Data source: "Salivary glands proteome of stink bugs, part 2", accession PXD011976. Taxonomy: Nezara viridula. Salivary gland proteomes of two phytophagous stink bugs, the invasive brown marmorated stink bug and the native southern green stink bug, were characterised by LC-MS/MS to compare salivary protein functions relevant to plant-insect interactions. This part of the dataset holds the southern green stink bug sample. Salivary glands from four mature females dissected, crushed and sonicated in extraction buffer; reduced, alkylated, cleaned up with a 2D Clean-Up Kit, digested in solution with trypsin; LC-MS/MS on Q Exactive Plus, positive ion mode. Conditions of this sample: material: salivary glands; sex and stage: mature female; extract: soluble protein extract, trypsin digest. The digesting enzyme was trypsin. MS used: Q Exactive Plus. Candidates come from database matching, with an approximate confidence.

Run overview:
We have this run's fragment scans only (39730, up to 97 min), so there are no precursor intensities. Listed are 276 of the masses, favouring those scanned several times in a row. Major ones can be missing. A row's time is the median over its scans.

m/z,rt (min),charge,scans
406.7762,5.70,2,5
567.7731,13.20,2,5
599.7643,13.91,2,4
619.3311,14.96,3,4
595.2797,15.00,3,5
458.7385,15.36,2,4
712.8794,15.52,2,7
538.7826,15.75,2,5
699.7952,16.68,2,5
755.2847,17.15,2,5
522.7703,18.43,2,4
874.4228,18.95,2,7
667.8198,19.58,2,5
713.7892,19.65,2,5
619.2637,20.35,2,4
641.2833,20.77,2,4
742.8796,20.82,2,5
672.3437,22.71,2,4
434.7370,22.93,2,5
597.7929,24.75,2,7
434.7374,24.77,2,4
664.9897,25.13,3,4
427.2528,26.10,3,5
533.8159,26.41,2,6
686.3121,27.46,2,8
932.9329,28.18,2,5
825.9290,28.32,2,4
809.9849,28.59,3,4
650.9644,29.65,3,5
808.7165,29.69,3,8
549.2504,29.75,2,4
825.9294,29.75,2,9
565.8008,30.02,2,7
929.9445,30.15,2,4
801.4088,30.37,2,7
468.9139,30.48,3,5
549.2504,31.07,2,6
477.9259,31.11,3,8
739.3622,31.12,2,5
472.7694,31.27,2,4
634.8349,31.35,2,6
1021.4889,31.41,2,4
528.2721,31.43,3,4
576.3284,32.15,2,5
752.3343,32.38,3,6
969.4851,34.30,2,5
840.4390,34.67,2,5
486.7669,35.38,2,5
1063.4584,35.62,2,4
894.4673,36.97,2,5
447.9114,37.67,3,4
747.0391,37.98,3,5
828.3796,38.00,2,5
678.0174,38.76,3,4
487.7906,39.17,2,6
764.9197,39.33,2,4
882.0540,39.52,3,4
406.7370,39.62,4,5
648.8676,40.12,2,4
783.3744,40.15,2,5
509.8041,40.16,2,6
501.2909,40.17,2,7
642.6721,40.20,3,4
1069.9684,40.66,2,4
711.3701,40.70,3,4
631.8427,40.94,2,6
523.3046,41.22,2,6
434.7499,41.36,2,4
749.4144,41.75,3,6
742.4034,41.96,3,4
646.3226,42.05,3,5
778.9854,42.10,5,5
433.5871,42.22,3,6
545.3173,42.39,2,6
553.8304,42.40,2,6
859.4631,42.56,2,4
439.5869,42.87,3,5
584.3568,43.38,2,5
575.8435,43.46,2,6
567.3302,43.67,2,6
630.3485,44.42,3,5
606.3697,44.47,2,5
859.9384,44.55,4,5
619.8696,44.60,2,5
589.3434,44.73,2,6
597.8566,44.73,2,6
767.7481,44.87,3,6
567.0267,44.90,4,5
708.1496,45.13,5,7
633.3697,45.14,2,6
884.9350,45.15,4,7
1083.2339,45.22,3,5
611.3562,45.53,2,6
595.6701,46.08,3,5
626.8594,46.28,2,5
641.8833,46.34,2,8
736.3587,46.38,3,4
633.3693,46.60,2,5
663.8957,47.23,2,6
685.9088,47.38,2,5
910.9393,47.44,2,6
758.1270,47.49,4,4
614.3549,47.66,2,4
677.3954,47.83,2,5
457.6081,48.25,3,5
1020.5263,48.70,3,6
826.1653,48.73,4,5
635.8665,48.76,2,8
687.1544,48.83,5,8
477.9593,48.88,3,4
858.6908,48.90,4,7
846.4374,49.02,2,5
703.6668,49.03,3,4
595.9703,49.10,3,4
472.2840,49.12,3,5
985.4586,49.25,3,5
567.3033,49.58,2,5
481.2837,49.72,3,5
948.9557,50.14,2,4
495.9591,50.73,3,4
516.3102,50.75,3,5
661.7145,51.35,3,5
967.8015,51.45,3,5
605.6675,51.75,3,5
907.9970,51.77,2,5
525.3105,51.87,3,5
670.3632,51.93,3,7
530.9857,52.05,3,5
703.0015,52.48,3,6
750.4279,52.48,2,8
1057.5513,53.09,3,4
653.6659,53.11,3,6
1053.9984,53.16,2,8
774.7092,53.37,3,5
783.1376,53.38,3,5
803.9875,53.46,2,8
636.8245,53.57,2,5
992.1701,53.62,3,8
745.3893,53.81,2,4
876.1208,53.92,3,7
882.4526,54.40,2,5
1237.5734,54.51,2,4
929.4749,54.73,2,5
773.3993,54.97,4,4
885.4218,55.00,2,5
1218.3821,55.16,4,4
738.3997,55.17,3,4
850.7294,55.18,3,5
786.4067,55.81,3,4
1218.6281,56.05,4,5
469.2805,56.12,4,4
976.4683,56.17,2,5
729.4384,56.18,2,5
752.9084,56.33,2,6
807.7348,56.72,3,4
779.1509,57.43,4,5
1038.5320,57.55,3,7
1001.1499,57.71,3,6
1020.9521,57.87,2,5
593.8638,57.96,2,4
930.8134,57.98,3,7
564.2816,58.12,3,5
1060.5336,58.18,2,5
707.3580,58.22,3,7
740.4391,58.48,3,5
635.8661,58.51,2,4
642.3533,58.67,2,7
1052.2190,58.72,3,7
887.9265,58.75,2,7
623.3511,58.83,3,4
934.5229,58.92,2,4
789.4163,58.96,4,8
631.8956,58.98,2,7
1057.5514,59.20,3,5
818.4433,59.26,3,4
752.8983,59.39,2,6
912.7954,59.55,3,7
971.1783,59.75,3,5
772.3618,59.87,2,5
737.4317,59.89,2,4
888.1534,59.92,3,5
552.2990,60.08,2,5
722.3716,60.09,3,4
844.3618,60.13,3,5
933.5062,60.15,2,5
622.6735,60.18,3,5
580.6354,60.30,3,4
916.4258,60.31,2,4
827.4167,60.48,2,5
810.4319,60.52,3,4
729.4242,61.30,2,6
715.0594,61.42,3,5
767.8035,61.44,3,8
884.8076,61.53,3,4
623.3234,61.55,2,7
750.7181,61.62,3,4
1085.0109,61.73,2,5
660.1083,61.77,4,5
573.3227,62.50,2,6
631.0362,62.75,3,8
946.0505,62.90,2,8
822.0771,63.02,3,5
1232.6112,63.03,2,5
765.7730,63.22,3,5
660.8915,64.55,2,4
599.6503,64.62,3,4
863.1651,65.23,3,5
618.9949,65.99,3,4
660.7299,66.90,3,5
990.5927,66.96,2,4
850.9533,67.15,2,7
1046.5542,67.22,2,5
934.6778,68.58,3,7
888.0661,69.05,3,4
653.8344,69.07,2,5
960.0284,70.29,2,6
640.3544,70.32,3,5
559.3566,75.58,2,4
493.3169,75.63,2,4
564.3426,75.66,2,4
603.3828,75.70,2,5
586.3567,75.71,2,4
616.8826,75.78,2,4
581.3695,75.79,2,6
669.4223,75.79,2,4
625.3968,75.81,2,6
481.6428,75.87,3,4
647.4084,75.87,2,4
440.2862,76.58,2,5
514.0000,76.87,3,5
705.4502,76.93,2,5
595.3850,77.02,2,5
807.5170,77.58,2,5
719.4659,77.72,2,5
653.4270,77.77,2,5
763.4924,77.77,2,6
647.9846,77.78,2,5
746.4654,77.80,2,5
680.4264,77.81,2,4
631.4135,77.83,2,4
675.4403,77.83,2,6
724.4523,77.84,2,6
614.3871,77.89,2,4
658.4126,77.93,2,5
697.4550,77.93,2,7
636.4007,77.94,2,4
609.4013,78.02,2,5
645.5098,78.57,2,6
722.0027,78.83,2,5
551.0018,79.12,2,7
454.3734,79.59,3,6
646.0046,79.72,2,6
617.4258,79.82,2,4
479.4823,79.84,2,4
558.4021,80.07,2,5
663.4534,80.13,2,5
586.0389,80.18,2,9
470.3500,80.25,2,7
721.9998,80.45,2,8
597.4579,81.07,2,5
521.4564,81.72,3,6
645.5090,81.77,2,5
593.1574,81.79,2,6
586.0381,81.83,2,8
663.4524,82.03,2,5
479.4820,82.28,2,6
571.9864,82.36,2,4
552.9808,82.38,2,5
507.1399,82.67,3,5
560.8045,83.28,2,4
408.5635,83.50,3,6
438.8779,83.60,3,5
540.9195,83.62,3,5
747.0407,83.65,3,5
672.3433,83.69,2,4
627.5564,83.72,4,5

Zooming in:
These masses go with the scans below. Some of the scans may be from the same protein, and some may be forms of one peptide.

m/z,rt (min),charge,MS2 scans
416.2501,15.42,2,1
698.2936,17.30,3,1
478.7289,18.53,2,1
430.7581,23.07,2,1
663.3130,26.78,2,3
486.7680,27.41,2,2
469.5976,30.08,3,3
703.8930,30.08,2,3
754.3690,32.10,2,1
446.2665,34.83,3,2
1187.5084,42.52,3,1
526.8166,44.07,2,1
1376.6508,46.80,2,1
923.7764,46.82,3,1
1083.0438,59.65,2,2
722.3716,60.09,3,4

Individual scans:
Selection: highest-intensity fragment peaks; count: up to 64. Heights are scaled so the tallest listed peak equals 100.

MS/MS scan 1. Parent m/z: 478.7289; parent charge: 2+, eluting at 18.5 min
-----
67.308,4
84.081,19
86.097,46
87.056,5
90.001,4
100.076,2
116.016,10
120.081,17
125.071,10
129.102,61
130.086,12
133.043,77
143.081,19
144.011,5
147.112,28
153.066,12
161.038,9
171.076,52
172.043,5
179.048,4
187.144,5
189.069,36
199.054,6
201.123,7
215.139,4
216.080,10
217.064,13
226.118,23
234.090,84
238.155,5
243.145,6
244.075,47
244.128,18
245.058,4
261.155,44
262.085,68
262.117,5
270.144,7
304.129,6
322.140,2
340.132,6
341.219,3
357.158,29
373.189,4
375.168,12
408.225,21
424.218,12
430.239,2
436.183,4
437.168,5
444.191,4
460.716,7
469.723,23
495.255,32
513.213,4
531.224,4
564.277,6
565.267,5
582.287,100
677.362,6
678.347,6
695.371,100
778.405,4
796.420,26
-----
Candidates:
  C(cam)TLSSFNK (0.99)
From: SUEL-type lectin domain-containing protein (NEZAVI_LOCUS14679, A0A9P0HSF6)
Labelled peaks: 147.112 y1, 261.155 y2, 408.225 y3, 495.255 y4, 582.287 y5, 695.371 y6, 796.420 y7, 262.085 b2, 375.168 b3, 129.102 y1-18, 130.086 y1-17, 243.145 y2-18, 244.128 y2-17, 564.277 y5-18, 565.267 y5-17, 677.362 y6-18, 678.347 y6-17, 778.405 y7-18, 244.075 b2-18, 357.158 b3-18, 444.191 b4-18, 531.224 b5-18, 133.043 a1, 234.090 a2, 469.723 precursor-18^2, 187.144 int. TL-28, 201.123 int. LS, 215.139 int. TL, 262.117 int. FN, 304.129 int. SSF-18, 322.140 int. SSF, 436.183 int. SSFN, 84.081 imm(K-17), 86.097 imm(L/I), 87.056 imm(N), 120.081 imm(F)

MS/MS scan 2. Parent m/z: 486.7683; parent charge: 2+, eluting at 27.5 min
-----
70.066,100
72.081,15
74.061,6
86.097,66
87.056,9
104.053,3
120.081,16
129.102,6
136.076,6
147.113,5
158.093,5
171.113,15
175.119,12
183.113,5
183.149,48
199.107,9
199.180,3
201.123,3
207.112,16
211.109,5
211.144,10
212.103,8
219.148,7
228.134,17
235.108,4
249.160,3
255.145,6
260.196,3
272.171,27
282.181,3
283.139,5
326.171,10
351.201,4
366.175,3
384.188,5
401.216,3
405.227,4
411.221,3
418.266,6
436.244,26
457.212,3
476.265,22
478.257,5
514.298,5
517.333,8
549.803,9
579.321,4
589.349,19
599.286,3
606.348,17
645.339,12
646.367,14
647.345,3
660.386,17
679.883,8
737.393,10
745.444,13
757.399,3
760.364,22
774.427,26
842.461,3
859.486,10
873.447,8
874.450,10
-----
Candidates:
  TPNALAMVR (0.99)
From: SUEL-type lectin domain-containing protein (NEZAVI_LOCUS14679, A0A9P0HSF6)
Labelled peaks: 175.119 y1, 405.227 y3, 476.265 y4, 589.349 y5, 660.386 y6, 774.427 y7, 436.244 y8^2, 199.107 b2, 384.188 b4, 158.093 y1-17, 757.399 y7-17, 366.175 b4-18, 74.061 a1, 171.113 a2, 478.257 precursor-17^2, 212.103 int. PN, 283.139 int. PNA, 70.066 imm(P), 72.081 imm(V), 86.097 imm(L/I), 87.056 imm(N), 104.053 imm(M)

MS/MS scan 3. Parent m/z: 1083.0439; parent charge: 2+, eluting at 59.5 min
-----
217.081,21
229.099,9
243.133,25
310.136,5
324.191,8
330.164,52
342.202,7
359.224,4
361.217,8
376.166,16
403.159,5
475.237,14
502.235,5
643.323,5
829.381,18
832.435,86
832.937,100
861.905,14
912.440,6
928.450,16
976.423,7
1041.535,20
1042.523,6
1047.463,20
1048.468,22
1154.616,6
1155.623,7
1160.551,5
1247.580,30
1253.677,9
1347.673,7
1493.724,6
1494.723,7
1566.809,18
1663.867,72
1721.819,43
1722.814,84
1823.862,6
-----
Candidates:
  EIVC(cam)PPDTVILVADTFYGR (0.90)
From: SUEL-type lectin domain-containing protein (NEZAVI_LOCUS14679, A0A9P0HSF6)
Labelled peaks: 643.323 y5, 829.381 y7, 928.450 y8, 1041.535 y9, 1154.616 y10, 1253.677 y11, 1566.809 y14, 1663.867 y15, 832.435 y15^2, 912.440 y16^2, 243.133 b2, 342.202 b3, 502.235 b4, 324.191 b3-18, 310.136 int. PPD, 832.937 y15^2+i, 1155.623 y10+i

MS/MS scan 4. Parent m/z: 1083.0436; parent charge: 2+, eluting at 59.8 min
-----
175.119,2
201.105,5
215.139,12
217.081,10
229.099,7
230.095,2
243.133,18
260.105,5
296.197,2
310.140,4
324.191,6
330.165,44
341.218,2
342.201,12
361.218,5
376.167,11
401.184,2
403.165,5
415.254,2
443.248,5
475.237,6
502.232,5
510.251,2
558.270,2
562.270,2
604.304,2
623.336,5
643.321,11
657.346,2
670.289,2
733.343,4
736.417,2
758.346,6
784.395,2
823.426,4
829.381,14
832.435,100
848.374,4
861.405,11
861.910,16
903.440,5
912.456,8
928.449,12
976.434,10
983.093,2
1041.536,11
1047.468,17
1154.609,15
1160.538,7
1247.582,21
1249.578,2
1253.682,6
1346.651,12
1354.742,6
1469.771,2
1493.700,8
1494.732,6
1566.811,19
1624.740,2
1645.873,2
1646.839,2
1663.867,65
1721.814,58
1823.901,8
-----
Same precursor as scan 3 and at about the same time. The peaks in common include that scan's y8, y9, y10, y11, y14, y15, y15^2 and y16^2.
Candidates:
  EIVC(cam)PPDTVILVADTFYGR (0.90)
From: SUEL-type lectin domain-containing protein (NEZAVI_LOCUS14679, A0A9P0HSF6)
Labelled peaks: 175.119 y1, 643.321 y5, 758.346 y6, 829.381 y7, 928.449 y8, 1041.536 y9, 1154.609 y10, 1253.682 y11, 1354.742 y12, 1469.771 y13, 1566.811 y14, 1663.867 y15, 832.435 y15^2, 1823.901 y16, 912.456 y16^2, 243.133 b2, 342.201 b3, 502.232 b4, 1645.873 y15-18, 1646.839 y15-17, 823.426 y15-18^2, 903.440 y16-18^2, 324.191 b3-18, 215.139 a2, 217.081 int. DT, 260.105 int. VC(cam), 310.140 int. PPD, 623.336 int. PPDTVI

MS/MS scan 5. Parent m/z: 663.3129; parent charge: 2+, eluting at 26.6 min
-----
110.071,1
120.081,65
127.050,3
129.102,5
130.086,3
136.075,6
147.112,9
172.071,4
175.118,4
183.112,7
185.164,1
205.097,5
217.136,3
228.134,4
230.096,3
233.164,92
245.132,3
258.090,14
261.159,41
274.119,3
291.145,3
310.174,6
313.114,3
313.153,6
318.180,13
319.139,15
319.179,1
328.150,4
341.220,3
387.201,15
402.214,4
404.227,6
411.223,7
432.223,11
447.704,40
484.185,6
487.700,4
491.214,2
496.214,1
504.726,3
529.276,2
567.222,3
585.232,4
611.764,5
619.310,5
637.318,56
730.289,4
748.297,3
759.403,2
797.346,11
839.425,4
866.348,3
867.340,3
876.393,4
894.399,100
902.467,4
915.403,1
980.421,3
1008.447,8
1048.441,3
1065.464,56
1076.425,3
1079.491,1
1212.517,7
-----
Candidates:
  LFGNPC(cam)PETYK (0.99)
From: SUEL-type lectin domain-containing protein (NEZAVI_LOCUS14679, A0A9P0HSF6)
Labelled peaks: 147.112 y1, 310.174 y2, 411.223 y3, 637.318 y5, 797.346 y6, 894.399 y7, 447.704 y7^2, 1008.447 y8, 504.726 y8^2, 1065.464 y9, 261.159 b2, 318.180 b3, 432.223 b4, 529.276 b5, 915.403 b8, 129.102 y1-18, 130.086 y1-17, 619.310 y5-18, 876.393 y7-18, 496.214 y8-17^2, 1048.441 y9-17, 233.164 a2, 404.227 a4, 172.071 int. GN, 205.097 int. FG, 230.096 int. PC(cam)-28, 258.090 int. PC(cam), 319.139 int. FGN, 328.150 int. PET, 484.185 int. PC(cam)PE, 491.214 int. PETY, 585.232 int. PC(cam)PET, 748.297 int. PC(cam)PETY, 120.081 imm(F), 136.075 imm(Y)

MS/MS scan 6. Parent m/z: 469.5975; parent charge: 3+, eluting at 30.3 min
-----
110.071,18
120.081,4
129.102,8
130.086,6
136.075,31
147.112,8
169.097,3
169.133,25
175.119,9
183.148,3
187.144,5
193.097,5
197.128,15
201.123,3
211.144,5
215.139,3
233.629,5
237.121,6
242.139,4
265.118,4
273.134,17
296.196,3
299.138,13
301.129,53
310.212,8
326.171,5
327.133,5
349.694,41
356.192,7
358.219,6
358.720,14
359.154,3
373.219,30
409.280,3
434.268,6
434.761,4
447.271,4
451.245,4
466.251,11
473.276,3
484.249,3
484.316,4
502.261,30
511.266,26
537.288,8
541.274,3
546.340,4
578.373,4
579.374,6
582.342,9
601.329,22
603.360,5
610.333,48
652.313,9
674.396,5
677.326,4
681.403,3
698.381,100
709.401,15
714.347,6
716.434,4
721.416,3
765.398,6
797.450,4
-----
Candidates:
  HYPIVVPVEPTR (0.99)
From: SUEL-type lectin domain-containing protein (NEZAVI_LOCUS14679, A0A9P0HSF6)
Labelled peaks: 175.119 y1, 373.219 y3, 502.261 y4, 601.329 y5, 698.381 y6, 349.694 y6^2, 797.450 y7, 301.129 b2, 511.266 b4, 610.333 b5, 709.401 b6, 356.192 y3-17, 484.249 y4-18, 273.134 a2, 582.342 a5, 681.403 a6, 169.133 int. VP-28, 183.148 int. PI-28, 197.128 int. VP, 211.144 int. PI, 296.196 int. VVP, 310.212 int. PIV, 326.171 int. PVE, 409.280 int. PIVV, 473.276 int. YPIV, 110.071 imm(H), 136.075 imm(Y)
Another precursor seems to contribute: YYVTIIDAPGHR/3 at m/z 468.91, with 327.133 b2, 466.251 y4, 537.288 y5, 652.313 y6, 765.398 y7

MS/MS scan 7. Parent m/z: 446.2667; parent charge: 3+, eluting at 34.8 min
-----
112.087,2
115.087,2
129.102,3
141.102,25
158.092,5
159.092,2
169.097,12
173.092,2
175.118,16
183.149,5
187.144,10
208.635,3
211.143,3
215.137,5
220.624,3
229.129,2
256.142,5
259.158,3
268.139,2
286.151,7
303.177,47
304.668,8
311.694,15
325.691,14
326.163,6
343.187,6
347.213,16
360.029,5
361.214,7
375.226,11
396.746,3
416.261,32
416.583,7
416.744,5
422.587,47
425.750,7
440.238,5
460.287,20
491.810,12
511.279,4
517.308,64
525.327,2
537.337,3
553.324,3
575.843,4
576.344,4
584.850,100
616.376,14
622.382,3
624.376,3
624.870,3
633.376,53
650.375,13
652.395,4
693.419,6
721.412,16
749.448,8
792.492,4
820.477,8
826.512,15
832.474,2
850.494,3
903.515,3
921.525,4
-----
Candidates:
  APWRPIVTLGAR (0.99)
From: SUEL-type lectin domain-containing protein (NEZAVI_LOCUS14679, A0A9P0HSF6)
Labelled peaks: 175.118 y1, 303.177 y3, 416.261 y4, 208.635 y4^2, 517.308 y5, 259.158 y5^2, 616.376 y6, 826.512 y8, 491.810 y9^2, 584.850 y10^2, 633.376 y11^2, 422.587 y11^3, 169.097 b2, 511.279 b4, 256.142 b4^2, 304.668 b5^2, 721.412 b6, 361.214 b6^2, 820.477 b7, 921.525 b8, 158.092 y1-17, 229.129 y2-17, 286.151 y3-17, 575.843 y10-18^2, 624.376 y11-18^2, 903.515 b8-18, 141.102 a2, 693.419 a6, 792.492 a7, 183.149 int. PI-28, 187.144 int. TL-28, 211.143 int. PI, 215.137 int. TL, 343.187 int. WR, 440.238 int. PWR, 553.324 int. WRPI, 650.375 int. PWRPI, 749.448 int. PWRPIV, 112.087 imm(R-17), 159.092 imm(W), 576.344 y10-18^2+i

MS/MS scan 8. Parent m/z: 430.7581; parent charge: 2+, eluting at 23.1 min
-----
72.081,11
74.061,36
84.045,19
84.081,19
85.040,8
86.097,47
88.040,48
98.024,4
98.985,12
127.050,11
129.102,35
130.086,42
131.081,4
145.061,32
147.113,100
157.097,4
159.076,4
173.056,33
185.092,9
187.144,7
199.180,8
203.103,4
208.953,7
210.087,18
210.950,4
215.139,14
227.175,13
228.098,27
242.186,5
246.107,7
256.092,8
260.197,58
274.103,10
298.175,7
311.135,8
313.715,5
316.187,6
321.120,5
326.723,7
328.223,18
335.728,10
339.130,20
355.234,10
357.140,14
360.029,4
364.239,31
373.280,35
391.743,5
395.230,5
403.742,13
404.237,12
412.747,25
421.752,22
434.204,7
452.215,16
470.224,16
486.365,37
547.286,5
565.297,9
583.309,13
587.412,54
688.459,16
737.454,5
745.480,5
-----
Candidates:
  DGTTIIIK (0.99)
From: SUEL-type lectin domain-containing protein (NEZAVI_LOCUS14679, A0A9P0HSF6)
Labelled peaks: 147.113 y1, 260.197 y2, 373.280 y3, 486.365 y4, 587.412 y5, 688.459 y6, 745.480 y7, 173.056 b2, 274.103 b3, 129.102 y1-18, 130.086 y1-17, 242.186 y2-18, 335.728 y6-18^2, 364.239 y7-18^2, 256.092 b3-18, 357.140 b4-18, 470.224 b5-18, 583.309 b6-18, 88.040 a1, 145.061 a2, 246.107 a3, 421.752 precursor-18^2, 131.081 int. GT-28, 159.076 int. GT, 185.092 int. TT-18, 187.144 int. TI-28, 199.180 int. II-28, 203.103 int. TT, 215.139 int. TI, 227.175 int. II, 298.175 int. TTI-18, 316.187 int. TTI, 328.223 int. TII, 74.061 imm(T), 84.081 imm(K-17), 86.097 imm(L/I)

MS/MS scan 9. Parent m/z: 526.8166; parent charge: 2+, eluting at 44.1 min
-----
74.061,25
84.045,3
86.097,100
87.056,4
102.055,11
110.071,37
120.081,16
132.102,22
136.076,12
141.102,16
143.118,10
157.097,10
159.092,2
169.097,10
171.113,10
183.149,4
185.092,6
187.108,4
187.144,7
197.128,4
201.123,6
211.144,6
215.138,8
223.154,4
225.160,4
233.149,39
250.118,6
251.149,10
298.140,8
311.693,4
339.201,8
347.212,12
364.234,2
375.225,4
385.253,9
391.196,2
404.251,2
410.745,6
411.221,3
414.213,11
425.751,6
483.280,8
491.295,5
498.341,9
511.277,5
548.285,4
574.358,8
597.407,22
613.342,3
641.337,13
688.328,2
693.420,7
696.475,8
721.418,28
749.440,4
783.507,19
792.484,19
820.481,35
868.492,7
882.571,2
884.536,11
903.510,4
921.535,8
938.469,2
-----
Relative to scan 7, the neutral mass is about 284.16 Da lighter. Shared peaks include scan 7's b2, b4, b6, b7 and b8. Moved by the same mass, divided by the ion's charge: scan 7's y4 to 132.102 (y1 here), y5 to 233.149 (y2 here), y11^2 to 491.295 (y8^2 here).
Candidates:
  APWRPIVTL (0.99)
From: SUEL-type lectin domain-containing protein (NEZAVI_LOCUS14679, A0A9P0HSF6)
Labelled peaks: 132.102 y1, 233.149 y2, 884.536 y7, 491.295 y8^2, 169.097 b2, 511.277 b4, 721.418 b6, 820.481 b7, 410.745 b7^2, 921.535 b8, 215.138 y2-18, 903.510 b8-18, 141.102 a2, 483.280 a4, 693.420 a6, 792.484 a7, 183.149 int. PI-28, 201.123 int. VT, 211.144 int. PI, 749.440 int. PWRPIV, 74.061 imm(T), 86.097 imm(L/I), 159.092 imm(W)

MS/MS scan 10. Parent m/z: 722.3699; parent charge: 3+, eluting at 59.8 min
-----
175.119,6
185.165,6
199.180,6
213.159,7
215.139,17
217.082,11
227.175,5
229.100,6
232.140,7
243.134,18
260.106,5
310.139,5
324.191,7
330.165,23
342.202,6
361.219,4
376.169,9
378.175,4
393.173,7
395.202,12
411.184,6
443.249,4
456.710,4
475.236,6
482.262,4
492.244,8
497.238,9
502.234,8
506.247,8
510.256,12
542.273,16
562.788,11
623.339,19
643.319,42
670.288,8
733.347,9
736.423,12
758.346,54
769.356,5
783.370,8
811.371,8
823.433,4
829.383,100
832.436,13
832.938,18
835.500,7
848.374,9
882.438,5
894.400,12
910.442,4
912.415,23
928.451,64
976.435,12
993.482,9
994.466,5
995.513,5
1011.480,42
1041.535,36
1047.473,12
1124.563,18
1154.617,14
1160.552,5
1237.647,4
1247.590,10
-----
Same neutral mass as scan 3, at another charge and at about the same time. Shared peaks include scan 3's b3, b4, y5, y7, y8, y9, y10 and y15^2.
Candidates:
  EIVC(cam)PPDTVILVADTFYGR (0.99)
From: SUEL-type lectin domain-containing protein (NEZAVI_LOCUS14679, A0A9P0HSF6)
Labelled peaks: 175.119 y1, 232.140 y2, 395.202 y3, 542.273 y4, 643.319 y5, 758.346 y6, 829.383 y7, 928.451 y8, 1041.535 y9, 1154.617 y10, 832.436 y15^2, 243.134 b2, 342.202 b3, 502.234 b4, 811.371 b7, 912.415 b8, 1011.480 b9, 1124.563 b10, 1237.647 b11, 378.175 y3-17, 910.442 y8-18, 823.433 y15-18^2, 324.191 b3-18, 894.400 b8-18, 215.139 a2, 783.370 a7, 185.165 int. IV-28, 199.180 int. IL-28, 213.159 int. IV, 227.175 int. IL, 260.106 int. VC(cam), 310.139 int. PPD, 411.184 int. PPDT, 510.256 int. PPDTV, 623.339 int. PPDTVI, 832.938 y15^2+i
Another precursor seems to contribute: TDLIPMFVSLAQDEQDSVR/3 at m/z 722.03, with 217.082 b2, 330.165 b3, 361.219 y3, 443.249 b4, 733.347 y6, 848.374 y7, 976.435 y8, 1047.473 y9, 1160.552 y10, 1247.590 y11

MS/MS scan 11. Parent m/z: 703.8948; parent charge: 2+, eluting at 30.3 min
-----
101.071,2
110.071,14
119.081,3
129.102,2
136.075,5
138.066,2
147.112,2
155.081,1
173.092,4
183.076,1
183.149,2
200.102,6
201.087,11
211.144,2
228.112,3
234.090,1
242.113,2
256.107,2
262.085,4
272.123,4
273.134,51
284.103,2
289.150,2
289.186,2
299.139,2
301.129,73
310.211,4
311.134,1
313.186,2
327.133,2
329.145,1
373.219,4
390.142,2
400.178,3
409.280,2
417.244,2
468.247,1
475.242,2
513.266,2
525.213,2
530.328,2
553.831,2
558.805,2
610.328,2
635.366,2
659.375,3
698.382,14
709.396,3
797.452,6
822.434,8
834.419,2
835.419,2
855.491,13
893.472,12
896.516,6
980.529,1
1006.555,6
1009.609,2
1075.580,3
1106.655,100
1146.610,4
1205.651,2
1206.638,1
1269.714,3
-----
The same neutral mass as scan 6, in a different charge state and at about the same time. The peaks in common include that scan's b2, b5, b6, y3, y6 and y7.
Candidates:
  HYPIVVPVEPTR (0.99)
From: SUEL-type lectin domain-containing protein (NEZAVI_LOCUS14679, A0A9P0HSF6)
Labelled peaks: 373.219 y3, 698.382 y6, 797.452 y7, 896.516 y8, 1009.609 y9, 1106.655 y10, 553.831 y10^2, 1269.714 y11, 635.366 y11^2, 301.129 b2, 610.328 b5, 709.396 b6, 273.134 a2, 183.149 int. PI-28, 211.144 int. PI, 310.211 int. PIV, 409.280 int. PIVV, 110.071 imm(H), 136.075 imm(Y)

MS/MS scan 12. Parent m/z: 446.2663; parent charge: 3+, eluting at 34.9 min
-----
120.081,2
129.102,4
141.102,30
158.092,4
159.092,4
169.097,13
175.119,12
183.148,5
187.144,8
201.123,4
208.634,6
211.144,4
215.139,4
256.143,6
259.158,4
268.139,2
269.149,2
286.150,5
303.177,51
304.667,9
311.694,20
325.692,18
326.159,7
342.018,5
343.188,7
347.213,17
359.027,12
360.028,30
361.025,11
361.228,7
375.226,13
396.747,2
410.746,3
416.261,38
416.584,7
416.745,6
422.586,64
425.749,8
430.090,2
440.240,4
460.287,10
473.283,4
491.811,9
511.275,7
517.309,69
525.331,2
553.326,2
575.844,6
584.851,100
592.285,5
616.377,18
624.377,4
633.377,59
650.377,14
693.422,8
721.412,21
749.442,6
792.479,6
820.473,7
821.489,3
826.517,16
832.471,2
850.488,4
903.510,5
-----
The same precursor as scan 7 and at about the same time. Shared peaks include scan 7's y5, y5^2, y6, y8, y9^2, y10^2, y11^2 and y11^3.
Candidates:
  APWRPIVTLGAR (0.99)
From: SUEL-type lectin domain-containing protein (NEZAVI_LOCUS14679, A0A9P0HSF6)
Labelled peaks: 175.119 y1, 303.177 y3, 416.261 y4, 208.634 y4^2, 517.309 y5, 259.158 y5^2, 616.377 y6, 826.517 y8, 491.811 y9^2, 584.851 y10^2, 633.377 y11^2, 422.586 y11^3, 169.097 b2, 511.275 b4, 256.143 b4^2, 304.667 b5^2, 721.412 b6, 410.746 b7^2, 158.092 y1-17, 286.150 y3-17, 575.844 y10-18^2, 624.377 y11-18^2, 903.510 b8-18, 141.102 a2, 693.422 a6, 183.148 int. PI-28, 187.144 int. TL-28, 201.123 int. VT, 211.144 int. PI, 215.139 int. TL, 343.188 int. WR, 440.240 int. PWR, 553.326 int. WRPI, 650.377 int. PWRPI, 749.442 int. PWRPIV, 159.092 imm(W)

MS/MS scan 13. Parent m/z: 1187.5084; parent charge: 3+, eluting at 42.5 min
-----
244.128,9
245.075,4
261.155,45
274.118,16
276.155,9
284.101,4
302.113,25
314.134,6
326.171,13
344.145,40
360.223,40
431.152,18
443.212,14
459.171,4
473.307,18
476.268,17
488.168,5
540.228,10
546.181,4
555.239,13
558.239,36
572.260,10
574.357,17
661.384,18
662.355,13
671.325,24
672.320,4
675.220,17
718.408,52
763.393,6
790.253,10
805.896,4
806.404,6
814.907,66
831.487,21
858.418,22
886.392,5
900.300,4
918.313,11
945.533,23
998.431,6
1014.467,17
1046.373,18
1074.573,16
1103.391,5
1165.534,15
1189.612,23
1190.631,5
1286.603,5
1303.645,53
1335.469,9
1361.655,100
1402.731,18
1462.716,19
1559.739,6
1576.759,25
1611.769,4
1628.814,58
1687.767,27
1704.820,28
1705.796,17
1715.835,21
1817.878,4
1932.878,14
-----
Candidates:
  DWEDEDQQGSYEESFSPEVNDENLGSTIVNK (0.99)
From: SUEL-type lectin domain-containing protein (NEZAVI_LOCUS14679, A0A9P0HSF6)
Labelled peaks: 261.155 y2, 360.223 y3, 473.307 y4, 574.357 y5, 661.384 y6, 718.408 y7, 831.487 y8, 945.533 y9, 1074.573 y10, 1189.612 y11, 1303.645 y12, 1402.731 y13, 1628.814 y15, 814.907 y15^2, 1715.835 y16, 858.418 y16^2, 302.113 b2, 431.152 b3, 546.181 b4, 675.220 b5, 790.253 b6, 918.313 b7, 1046.373 b8, 1103.391 b9, 244.128 y2-17, 1286.603 y12-17, 1611.769 y15-17, 805.896 y15-18^2, 806.404 y15-17^2, 284.101 b2-18, 900.300 b7-18, 1335.469 b11-18, 274.118 a2, 245.075 int. ED, 314.134 int. SPE, 326.171 int. PEV, 555.239 int. PEVND

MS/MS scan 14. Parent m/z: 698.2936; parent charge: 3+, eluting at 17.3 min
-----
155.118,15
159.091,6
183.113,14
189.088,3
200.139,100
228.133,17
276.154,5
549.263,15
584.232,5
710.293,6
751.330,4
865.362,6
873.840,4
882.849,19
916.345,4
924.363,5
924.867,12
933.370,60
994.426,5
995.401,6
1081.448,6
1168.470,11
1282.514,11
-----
Candidates:
  NITSEEHNSSENSDSWEK (0.99)
From: SUEL-type lectin domain-containing protein (NEZAVI_LOCUS14679, A0A9P0HSF6)
Labelled peaks: 276.154 y2, 549.263 y4, 751.330 y6, 865.362 y7, 1081.448 y9, 1168.470 y10, 1282.514 y11, 710.293 y12^2, 882.849 y15^2, 933.370 y16^2, 228.133 b2, 873.840 y15-18^2, 924.363 y16-18^2, 924.867 y16-17^2, 995.401 b9-17, 200.139 a2, 189.088 int. TS, 159.091 imm(W)

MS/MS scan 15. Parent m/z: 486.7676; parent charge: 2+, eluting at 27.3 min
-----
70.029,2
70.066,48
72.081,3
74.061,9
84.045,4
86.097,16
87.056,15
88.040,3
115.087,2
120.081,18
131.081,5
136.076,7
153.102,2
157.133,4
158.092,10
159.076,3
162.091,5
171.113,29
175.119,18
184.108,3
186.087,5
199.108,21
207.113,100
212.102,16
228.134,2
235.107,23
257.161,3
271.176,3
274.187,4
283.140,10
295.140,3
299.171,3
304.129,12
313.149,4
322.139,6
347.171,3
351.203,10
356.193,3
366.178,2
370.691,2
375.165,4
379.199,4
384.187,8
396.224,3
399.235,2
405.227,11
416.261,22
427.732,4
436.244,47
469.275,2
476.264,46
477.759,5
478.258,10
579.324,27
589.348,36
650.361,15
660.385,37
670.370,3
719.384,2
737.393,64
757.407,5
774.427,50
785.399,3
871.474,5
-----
Same precursor as scan 2 and at about the same time. Shared peaks include that scan's b4, y1, y3, y4, y5, y6, y7 and y8^2.
Candidates:
  TPNALAMVR (0.99)
From: SUEL-type lectin domain-containing protein (NEZAVI_LOCUS14679, A0A9P0HSF6)
Labelled peaks: 175.119 y1, 274.187 y2, 405.227 y3, 476.264 y4, 589.348 y5, 660.385 y6, 774.427 y7, 871.474 y8, 436.244 y8^2, 199.108 b2, 313.149 b3, 384.187 b4, 158.092 y1-17, 257.161 y2-17, 757.407 y7-17, 427.732 y8-17^2, 295.140 b3-18, 366.178 b4-18, 74.061 a1, 171.113 a2, 356.193 a4, 477.759 precursor-18^2, 478.258 precursor-17^2, 184.108 int. PN-28, 186.087 int. NA, 212.102 int. PN, 283.140 int. PNA, 299.171 int. NAL, 396.224 int. PNAL, 70.066 imm(P), 72.081 imm(V), 86.097 imm(L/I), 87.056 imm(N)
Another precursor seems to contribute: SFSAYGALR/2 at m/z 486.25, with 235.107 b2, 322.139 b3, 416.261 y4, 579.324 y5, 650.361 y6, 737.393 y7

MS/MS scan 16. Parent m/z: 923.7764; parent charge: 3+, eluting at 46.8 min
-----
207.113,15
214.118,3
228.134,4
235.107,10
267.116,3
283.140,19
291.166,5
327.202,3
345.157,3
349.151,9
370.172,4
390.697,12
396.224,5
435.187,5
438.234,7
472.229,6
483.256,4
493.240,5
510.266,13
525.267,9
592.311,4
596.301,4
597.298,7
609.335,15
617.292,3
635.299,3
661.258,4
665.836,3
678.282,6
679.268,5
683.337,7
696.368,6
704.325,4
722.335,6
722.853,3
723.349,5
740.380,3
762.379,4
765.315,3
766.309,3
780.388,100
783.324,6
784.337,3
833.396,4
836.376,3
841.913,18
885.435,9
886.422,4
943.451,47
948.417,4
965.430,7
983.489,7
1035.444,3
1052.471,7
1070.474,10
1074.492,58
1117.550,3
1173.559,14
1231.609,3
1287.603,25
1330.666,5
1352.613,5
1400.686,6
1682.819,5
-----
Candidates:
  SFNPSYSSLSP(ox)GQINVMYPSASFGSK via the M+1 peak (0.90)
From: SUEL-type lectin domain-containing protein (NEZAVI_LOCUS14679, A0A9P0HSF6)
Labelled peaks: 291.166 y3, 438.234 y4, 525.267 y5, 596.301 y6, 683.337 y7, 780.388 y8, 390.697 y8^2, 943.451 y9, 472.229 y9^2, 1074.492 y10, 1173.559 y11, 1287.603 y12, 1400.686 y13, 235.107 b2, 349.151 b3, 783.324 b7, 1070.474 b10, 762.379 y8-18, 635.299 y12-18^2, 678.282 b6-18, 679.268 b6-17, 765.315 b7-18, 766.309 b7-17, 965.430 b9-18, 1052.471 b10-18, 207.113 a2, 214.118 int. NV, 228.134 int. IN, 327.202 int. INV, 345.157 int. NVM, 435.187 int. PSYS

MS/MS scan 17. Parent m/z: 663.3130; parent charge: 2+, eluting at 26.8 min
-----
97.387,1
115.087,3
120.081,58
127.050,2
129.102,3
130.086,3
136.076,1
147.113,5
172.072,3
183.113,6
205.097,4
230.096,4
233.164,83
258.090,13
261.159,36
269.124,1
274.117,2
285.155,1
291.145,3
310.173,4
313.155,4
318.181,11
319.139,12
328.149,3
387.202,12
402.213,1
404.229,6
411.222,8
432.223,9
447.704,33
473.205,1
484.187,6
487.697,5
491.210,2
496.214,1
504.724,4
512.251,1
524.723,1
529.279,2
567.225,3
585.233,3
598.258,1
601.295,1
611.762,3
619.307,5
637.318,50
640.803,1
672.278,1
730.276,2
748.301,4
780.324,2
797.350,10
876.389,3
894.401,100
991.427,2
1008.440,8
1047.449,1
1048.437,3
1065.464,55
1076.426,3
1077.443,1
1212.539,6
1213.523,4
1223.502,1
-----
The same precursor as scan 5 and at about the same time. The peaks in common include scan 5's y3, y5, y6, y7, y7^2, y8, y8^2 and y9.
Candidates:
  LFGNPC(cam)PETYK (0.99)
From: SUEL-type lectin domain-containing protein (NEZAVI_LOCUS14679, A0A9P0HSF6)
Labelled peaks: 147.113 y1, 310.173 y2, 411.222 y3, 637.318 y5, 797.350 y6, 894.401 y7, 447.704 y7^2, 1008.440 y8, 504.724 y8^2, 1065.464 y9, 1212.539 y10, 261.159 b2, 318.181 b3, 432.223 b4, 529.279 b5, 129.102 y1-18, 130.086 y1-17, 619.307 y5-18, 780.324 y6-17, 876.389 y7-18, 496.214 y8-17^2, 1047.449 y9-18, 1048.437 y9-17, 524.723 y9-17^2, 598.258 y10-17^2, 512.251 b5-17, 672.278 b6-17, 233.164 a2, 404.229 a4, 172.072 int. GN, 205.097 int. FG, 230.096 int. PC(cam)-28, 258.090 int. PC(cam), 269.124 int. GNP, 319.139 int. FGN, 328.149 int. PET, 484.187 int. PC(cam)PE, 491.210 int. PETY, 585.233 int. PC(cam)PET, 748.301 int. PC(cam)PETY, 120.081 imm(F), 136.076 imm(Y)

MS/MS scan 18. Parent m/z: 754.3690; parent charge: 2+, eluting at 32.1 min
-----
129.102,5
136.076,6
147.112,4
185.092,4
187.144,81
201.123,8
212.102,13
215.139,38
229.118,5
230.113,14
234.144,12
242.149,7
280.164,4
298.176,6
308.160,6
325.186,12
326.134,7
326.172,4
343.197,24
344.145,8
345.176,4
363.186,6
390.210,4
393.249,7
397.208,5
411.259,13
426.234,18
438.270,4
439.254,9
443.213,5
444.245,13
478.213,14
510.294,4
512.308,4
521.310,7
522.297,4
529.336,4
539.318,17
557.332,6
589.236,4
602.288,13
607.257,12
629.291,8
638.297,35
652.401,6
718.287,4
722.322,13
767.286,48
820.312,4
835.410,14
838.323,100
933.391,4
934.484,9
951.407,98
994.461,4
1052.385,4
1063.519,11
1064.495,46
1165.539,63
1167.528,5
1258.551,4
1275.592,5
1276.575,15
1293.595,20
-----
Candidates:
  TLQTLLAC(cam)EDESK (0.99)
From: SUEL-type lectin domain-containing protein (NEZAVI_LOCUS14679, A0A9P0HSF6)
Labelled peaks: 147.112 y1, 234.144 y2, 363.186 y3, 478.213 y4, 607.257 y5, 767.286 y6, 838.323 y7, 951.407 y8, 1064.495 y9, 1165.539 y10, 1293.595 y11, 215.139 b2, 343.197 b3, 444.245 b4, 557.332 b5, 129.102 y1-18, 345.176 y3-18, 820.312 y7-18, 933.391 y8-18, 1275.592 y11-18, 1276.575 y11-17, 638.297 y11-18^2, 325.186 b3-18, 326.172 b3-17, 426.234 b4-18, 539.318 b5-18, 652.401 b6-18, 187.144 a2, 529.336 a5, 212.102 int. QT-18, 230.113 int. QT, 242.149 int. LQ

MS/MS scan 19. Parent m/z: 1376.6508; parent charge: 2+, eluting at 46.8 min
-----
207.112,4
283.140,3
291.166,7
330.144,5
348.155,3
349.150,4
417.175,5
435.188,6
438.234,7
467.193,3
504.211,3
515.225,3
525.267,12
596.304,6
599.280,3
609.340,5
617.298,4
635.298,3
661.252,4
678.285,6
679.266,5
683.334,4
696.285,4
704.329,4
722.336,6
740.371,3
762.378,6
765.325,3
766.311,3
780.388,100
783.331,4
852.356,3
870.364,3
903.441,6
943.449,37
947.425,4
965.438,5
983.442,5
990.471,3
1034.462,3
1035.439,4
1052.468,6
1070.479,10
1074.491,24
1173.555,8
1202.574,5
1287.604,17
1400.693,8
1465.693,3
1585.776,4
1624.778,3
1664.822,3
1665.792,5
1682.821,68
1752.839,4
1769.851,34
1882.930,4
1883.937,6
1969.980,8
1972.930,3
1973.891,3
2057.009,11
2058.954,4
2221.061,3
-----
Candidates:
  SFNPSYSSLSPGQINVMYPSASFGSK (0.99)
From: SUEL-type lectin domain-containing protein (NEZAVI_LOCUS14679, A0A9P0HSF6)
Labelled peaks: 291.166 y3, 438.234 y4, 525.267 y5, 596.304 y6, 683.334 y7, 780.388 y8, 943.449 y9, 1074.491 y10, 1173.555 y11, 1287.604 y12, 1400.693 y13, 1585.776 y15, 1682.821 y16, 1769.851 y17, 1882.930 y18, 1969.980 y19, 2057.009 y20, 1202.574 y23^2, 349.150 b3, 783.331 b7, 870.364 b8, 983.442 b9, 1070.479 b10, 1465.693 b14, 1972.930 b18, 762.378 y8-18, 1664.822 y16-18, 1665.792 y16-17, 1752.839 y17-17, 515.225 b5-18, 678.285 b6-18, 679.266 b6-17, 765.325 b7-18, 766.311 b7-17, 852.356 b8-18, 965.438 b9-18, 1052.468 b10-18, 207.112 a2, 283.140 int. PGQ, 330.144 int. PSY-18, 348.155 int. PSY, 435.188 int. PSYS, 635.298 int. PSYSSL, 1883.937 y18+i

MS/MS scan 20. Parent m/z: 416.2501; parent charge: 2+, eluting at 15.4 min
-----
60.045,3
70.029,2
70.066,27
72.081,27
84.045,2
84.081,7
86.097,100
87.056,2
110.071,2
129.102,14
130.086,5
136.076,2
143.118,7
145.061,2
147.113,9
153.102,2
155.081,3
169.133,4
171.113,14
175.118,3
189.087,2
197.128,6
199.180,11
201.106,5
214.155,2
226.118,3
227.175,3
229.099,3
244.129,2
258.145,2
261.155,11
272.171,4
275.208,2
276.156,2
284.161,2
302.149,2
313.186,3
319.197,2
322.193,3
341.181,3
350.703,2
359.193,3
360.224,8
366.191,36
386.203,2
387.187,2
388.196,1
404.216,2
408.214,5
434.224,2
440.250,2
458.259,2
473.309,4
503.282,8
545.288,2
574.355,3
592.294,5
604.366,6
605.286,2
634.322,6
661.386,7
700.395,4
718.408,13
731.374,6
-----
Relative to scan 13, this peptide measures about 2729.02 Da lighter. The peaks in common include scan 13's y2, y3, y4, y5, y6 and y7.
Candidates:
  LGSTIVNK (0.99)
From: SUEL-type lectin domain-containing protein (NEZAVI_LOCUS14679, A0A9P0HSF6)
Labelled peaks: 147.113 y1, 261.155 y2, 360.224 y3, 473.309 y4, 574.355 y5, 661.386 y6, 718.408 y7, 171.113 b2, 258.145 b3, 359.193 b4, 129.102 y1-18, 130.086 y1-17, 244.129 y2-17, 322.193 y6-18^2, 700.395 y7-18, 350.703 y7-18^2, 153.102 b2-18, 341.181 b4-18, 143.118 a2, 145.061 int. GS, 189.087 int. ST, 60.045 imm(S), 72.081 imm(V), 84.081 imm(K-17), 86.097 imm(L/I), 87.056 imm(N)

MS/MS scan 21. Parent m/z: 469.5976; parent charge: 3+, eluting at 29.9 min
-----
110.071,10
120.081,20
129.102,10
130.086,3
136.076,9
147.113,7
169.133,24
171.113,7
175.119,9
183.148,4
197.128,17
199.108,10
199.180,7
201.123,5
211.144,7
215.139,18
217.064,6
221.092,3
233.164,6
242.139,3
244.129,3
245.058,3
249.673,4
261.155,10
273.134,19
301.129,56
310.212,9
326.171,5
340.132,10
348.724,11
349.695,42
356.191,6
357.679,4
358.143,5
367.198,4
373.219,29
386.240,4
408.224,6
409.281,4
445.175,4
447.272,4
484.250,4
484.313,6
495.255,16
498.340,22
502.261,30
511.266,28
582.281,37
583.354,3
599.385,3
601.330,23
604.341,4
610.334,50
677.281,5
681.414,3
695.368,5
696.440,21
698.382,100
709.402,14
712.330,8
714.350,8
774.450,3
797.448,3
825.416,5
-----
Same precursor as scan 6 and at about the same time. The peaks in common include scan 6's b6, y1, y3, y4, y5, y6, y6^2 and y7.
Candidates:
  HYPIVVPVEPTR (0.99)
From: SUEL-type lectin domain-containing protein (NEZAVI_LOCUS14679, A0A9P0HSF6)
Labelled peaks: 175.119 y1, 373.219 y3, 502.261 y4, 601.330 y5, 698.382 y6, 349.695 y6^2, 797.448 y7, 301.129 b2, 511.266 b4, 610.334 b5, 709.402 b6, 356.191 y3-17, 484.250 y4-18, 273.134 a2, 169.133 int. VP-28, 171.113 int. PT-28, 183.148 int. PI-28, 197.128 int. VP, 199.108 int. PT, 211.144 int. PI, 310.212 int. PIV, 326.171 int. PVE, 409.281 int. PIVV, 110.071 imm(H), 136.076 imm(Y)

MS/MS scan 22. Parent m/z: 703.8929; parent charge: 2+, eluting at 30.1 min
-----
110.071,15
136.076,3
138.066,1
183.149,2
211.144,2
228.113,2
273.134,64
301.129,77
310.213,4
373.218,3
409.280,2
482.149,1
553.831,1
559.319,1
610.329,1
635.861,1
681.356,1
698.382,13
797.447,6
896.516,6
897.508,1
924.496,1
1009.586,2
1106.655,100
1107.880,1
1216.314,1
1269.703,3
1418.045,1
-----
Same neutral mass as scan 21, at another charge and at about the same time. Recurring here: that scan's b2, b5, y3, y6 and y7.
Candidates:
  HYPIVVPVEPTR (0.99)
From: SUEL-type lectin domain-containing protein (NEZAVI_LOCUS14679, A0A9P0HSF6)
Labelled peaks: 373.218 y3, 698.382 y6, 797.447 y7, 896.516 y8, 1106.655 y10, 553.831 y10^2, 1269.703 y11, 301.129 b2, 610.329 b5, 681.356 y6-17, 273.134 a2, 183.149 int. PI-28, 211.144 int. PI, 310.213 int. PIV, 409.280 int. PIVV, 110.071 imm(H), 136.076 imm(Y)

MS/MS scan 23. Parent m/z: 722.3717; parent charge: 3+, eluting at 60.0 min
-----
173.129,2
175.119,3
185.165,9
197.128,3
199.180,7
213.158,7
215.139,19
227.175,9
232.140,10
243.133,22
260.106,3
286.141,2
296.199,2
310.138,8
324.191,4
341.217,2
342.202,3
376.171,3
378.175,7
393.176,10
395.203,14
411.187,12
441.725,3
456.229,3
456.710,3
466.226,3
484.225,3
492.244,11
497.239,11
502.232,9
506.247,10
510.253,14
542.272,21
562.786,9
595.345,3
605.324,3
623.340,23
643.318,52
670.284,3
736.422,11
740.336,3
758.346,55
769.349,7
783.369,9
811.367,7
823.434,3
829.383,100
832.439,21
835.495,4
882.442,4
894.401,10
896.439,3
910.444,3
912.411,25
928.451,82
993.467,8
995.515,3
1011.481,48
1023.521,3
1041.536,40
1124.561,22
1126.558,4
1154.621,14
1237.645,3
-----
The same precursor as scan 10 and at about the same time. The peaks in common include that scan's y4, y5, y6, y7, y8, y9, y10 and y15^2.
Candidates:
  EIVC(cam)PPDTVILVADTFYGR (0.99)
From: SUEL-type lectin domain-containing protein (NEZAVI_LOCUS14679, A0A9P0HSF6)
Labelled peaks: 175.119 y1, 232.140 y2, 395.203 y3, 542.272 y4, 643.318 y5, 758.346 y6, 829.383 y7, 928.451 y8, 1041.536 y9, 1154.621 y10, 832.439 y15^2, 243.133 b2, 342.202 b3, 502.232 b4, 811.367 b7, 912.411 b8, 1011.481 b9, 1124.561 b10, 1237.645 b11, 378.175 y3-17, 740.336 y6-18, 910.444 y8-18, 1023.521 y9-18, 823.434 y15-18^2, 324.191 b3-18, 484.225 b4-18, 894.401 b8-18, 993.467 b9-18, 215.139 a2, 783.369 a7, 185.165 int. IV-28, 199.180 int. IL-28, 213.158 int. IV, 227.175 int. IL, 260.106 int. VC(cam), 286.141 int. VAD, 310.138 int. PPD, 411.187 int. PPDT, 510.253 int. PPDTV, 623.340 int. PPDTVI

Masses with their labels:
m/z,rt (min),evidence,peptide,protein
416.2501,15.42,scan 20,LGSTIVNK,SUEL-type lectin domain-containing protein (A0A9P0HSF6)
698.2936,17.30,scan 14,NITSEEHNSSENSDSWEK,SUEL-type lectin domain-containing protein (A0A9P0HSF6)
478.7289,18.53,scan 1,C(cam)TLSSFNK,SUEL-type lectin domain-containing protein (A0A9P0HSF6)
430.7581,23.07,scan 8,DGTTIIIK,SUEL-type lectin domain-containing protein (A0A9P0HSF6)
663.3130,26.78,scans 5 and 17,LFGNPC(cam)PETYK,SUEL-type lectin domain-containing protein (A0A9P0HSF6)
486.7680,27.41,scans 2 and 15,TPNALAMVR,SUEL-type lectin domain-containing protein (A0A9P0HSF6)
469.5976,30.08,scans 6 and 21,HYPIVVPVEPTR,SUEL-type lectin domain-containing protein (A0A9P0HSF6)
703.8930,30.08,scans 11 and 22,HYPIVVPVEPTR,SUEL-type lectin domain-containing protein (A0A9P0HSF6)
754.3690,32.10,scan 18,TLQTLLAC(cam)EDESK,SUEL-type lectin domain-containing protein (A0A9P0HSF6)
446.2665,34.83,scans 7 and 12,APWRPIVTLGAR,SUEL-type lectin domain-containing protein (A0A9P0HSF6)
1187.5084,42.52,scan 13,DWEDEDQQGSYEESFSPEVNDENLGSTIVNK,SUEL-type lectin domain-containing protein (A0A9P0HSF6)
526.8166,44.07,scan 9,APWRPIVTL,SUEL-type lectin domain-containing protein (A0A9P0HSF6)
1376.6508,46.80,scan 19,SFNPSYSSLSPGQINVMYPSASFGSK,SUEL-type lectin domain-containing protein (A0A9P0HSF6)
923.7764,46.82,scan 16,SFNPSYSSLSP(ox)GQINVMYPSASFGSK via the M+1 peak,SUEL-type lectin domain-containing protein (A0A9P0HSF6)
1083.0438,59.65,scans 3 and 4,EIVC(cam)PPDTVILVADTFYGR,SUEL-type lectin domain-containing protein (A0A9P0HSF6)
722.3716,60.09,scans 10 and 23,EIVC(cam)PPDTVILVADTFYGR,SUEL-type lectin domain-containing protein (A0A9P0HSF6)

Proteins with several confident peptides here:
- Scans 1, 2, 3, 4, 5, 6, 7, 8, 9, 10, 11, 12, 13, 14, 15, 16, 17, 18, 19, 20, 21, 22 and 23: 13 peptides of SUEL-type lectin domain-containing protein (NEZAVI_LOCUS14679, A0A9P0HSF6). These scans cover residues 59-90, 109-117, 126-144, 684-701, 899-929, 932-943, 949-968 and 971-996 of its 1187 residues.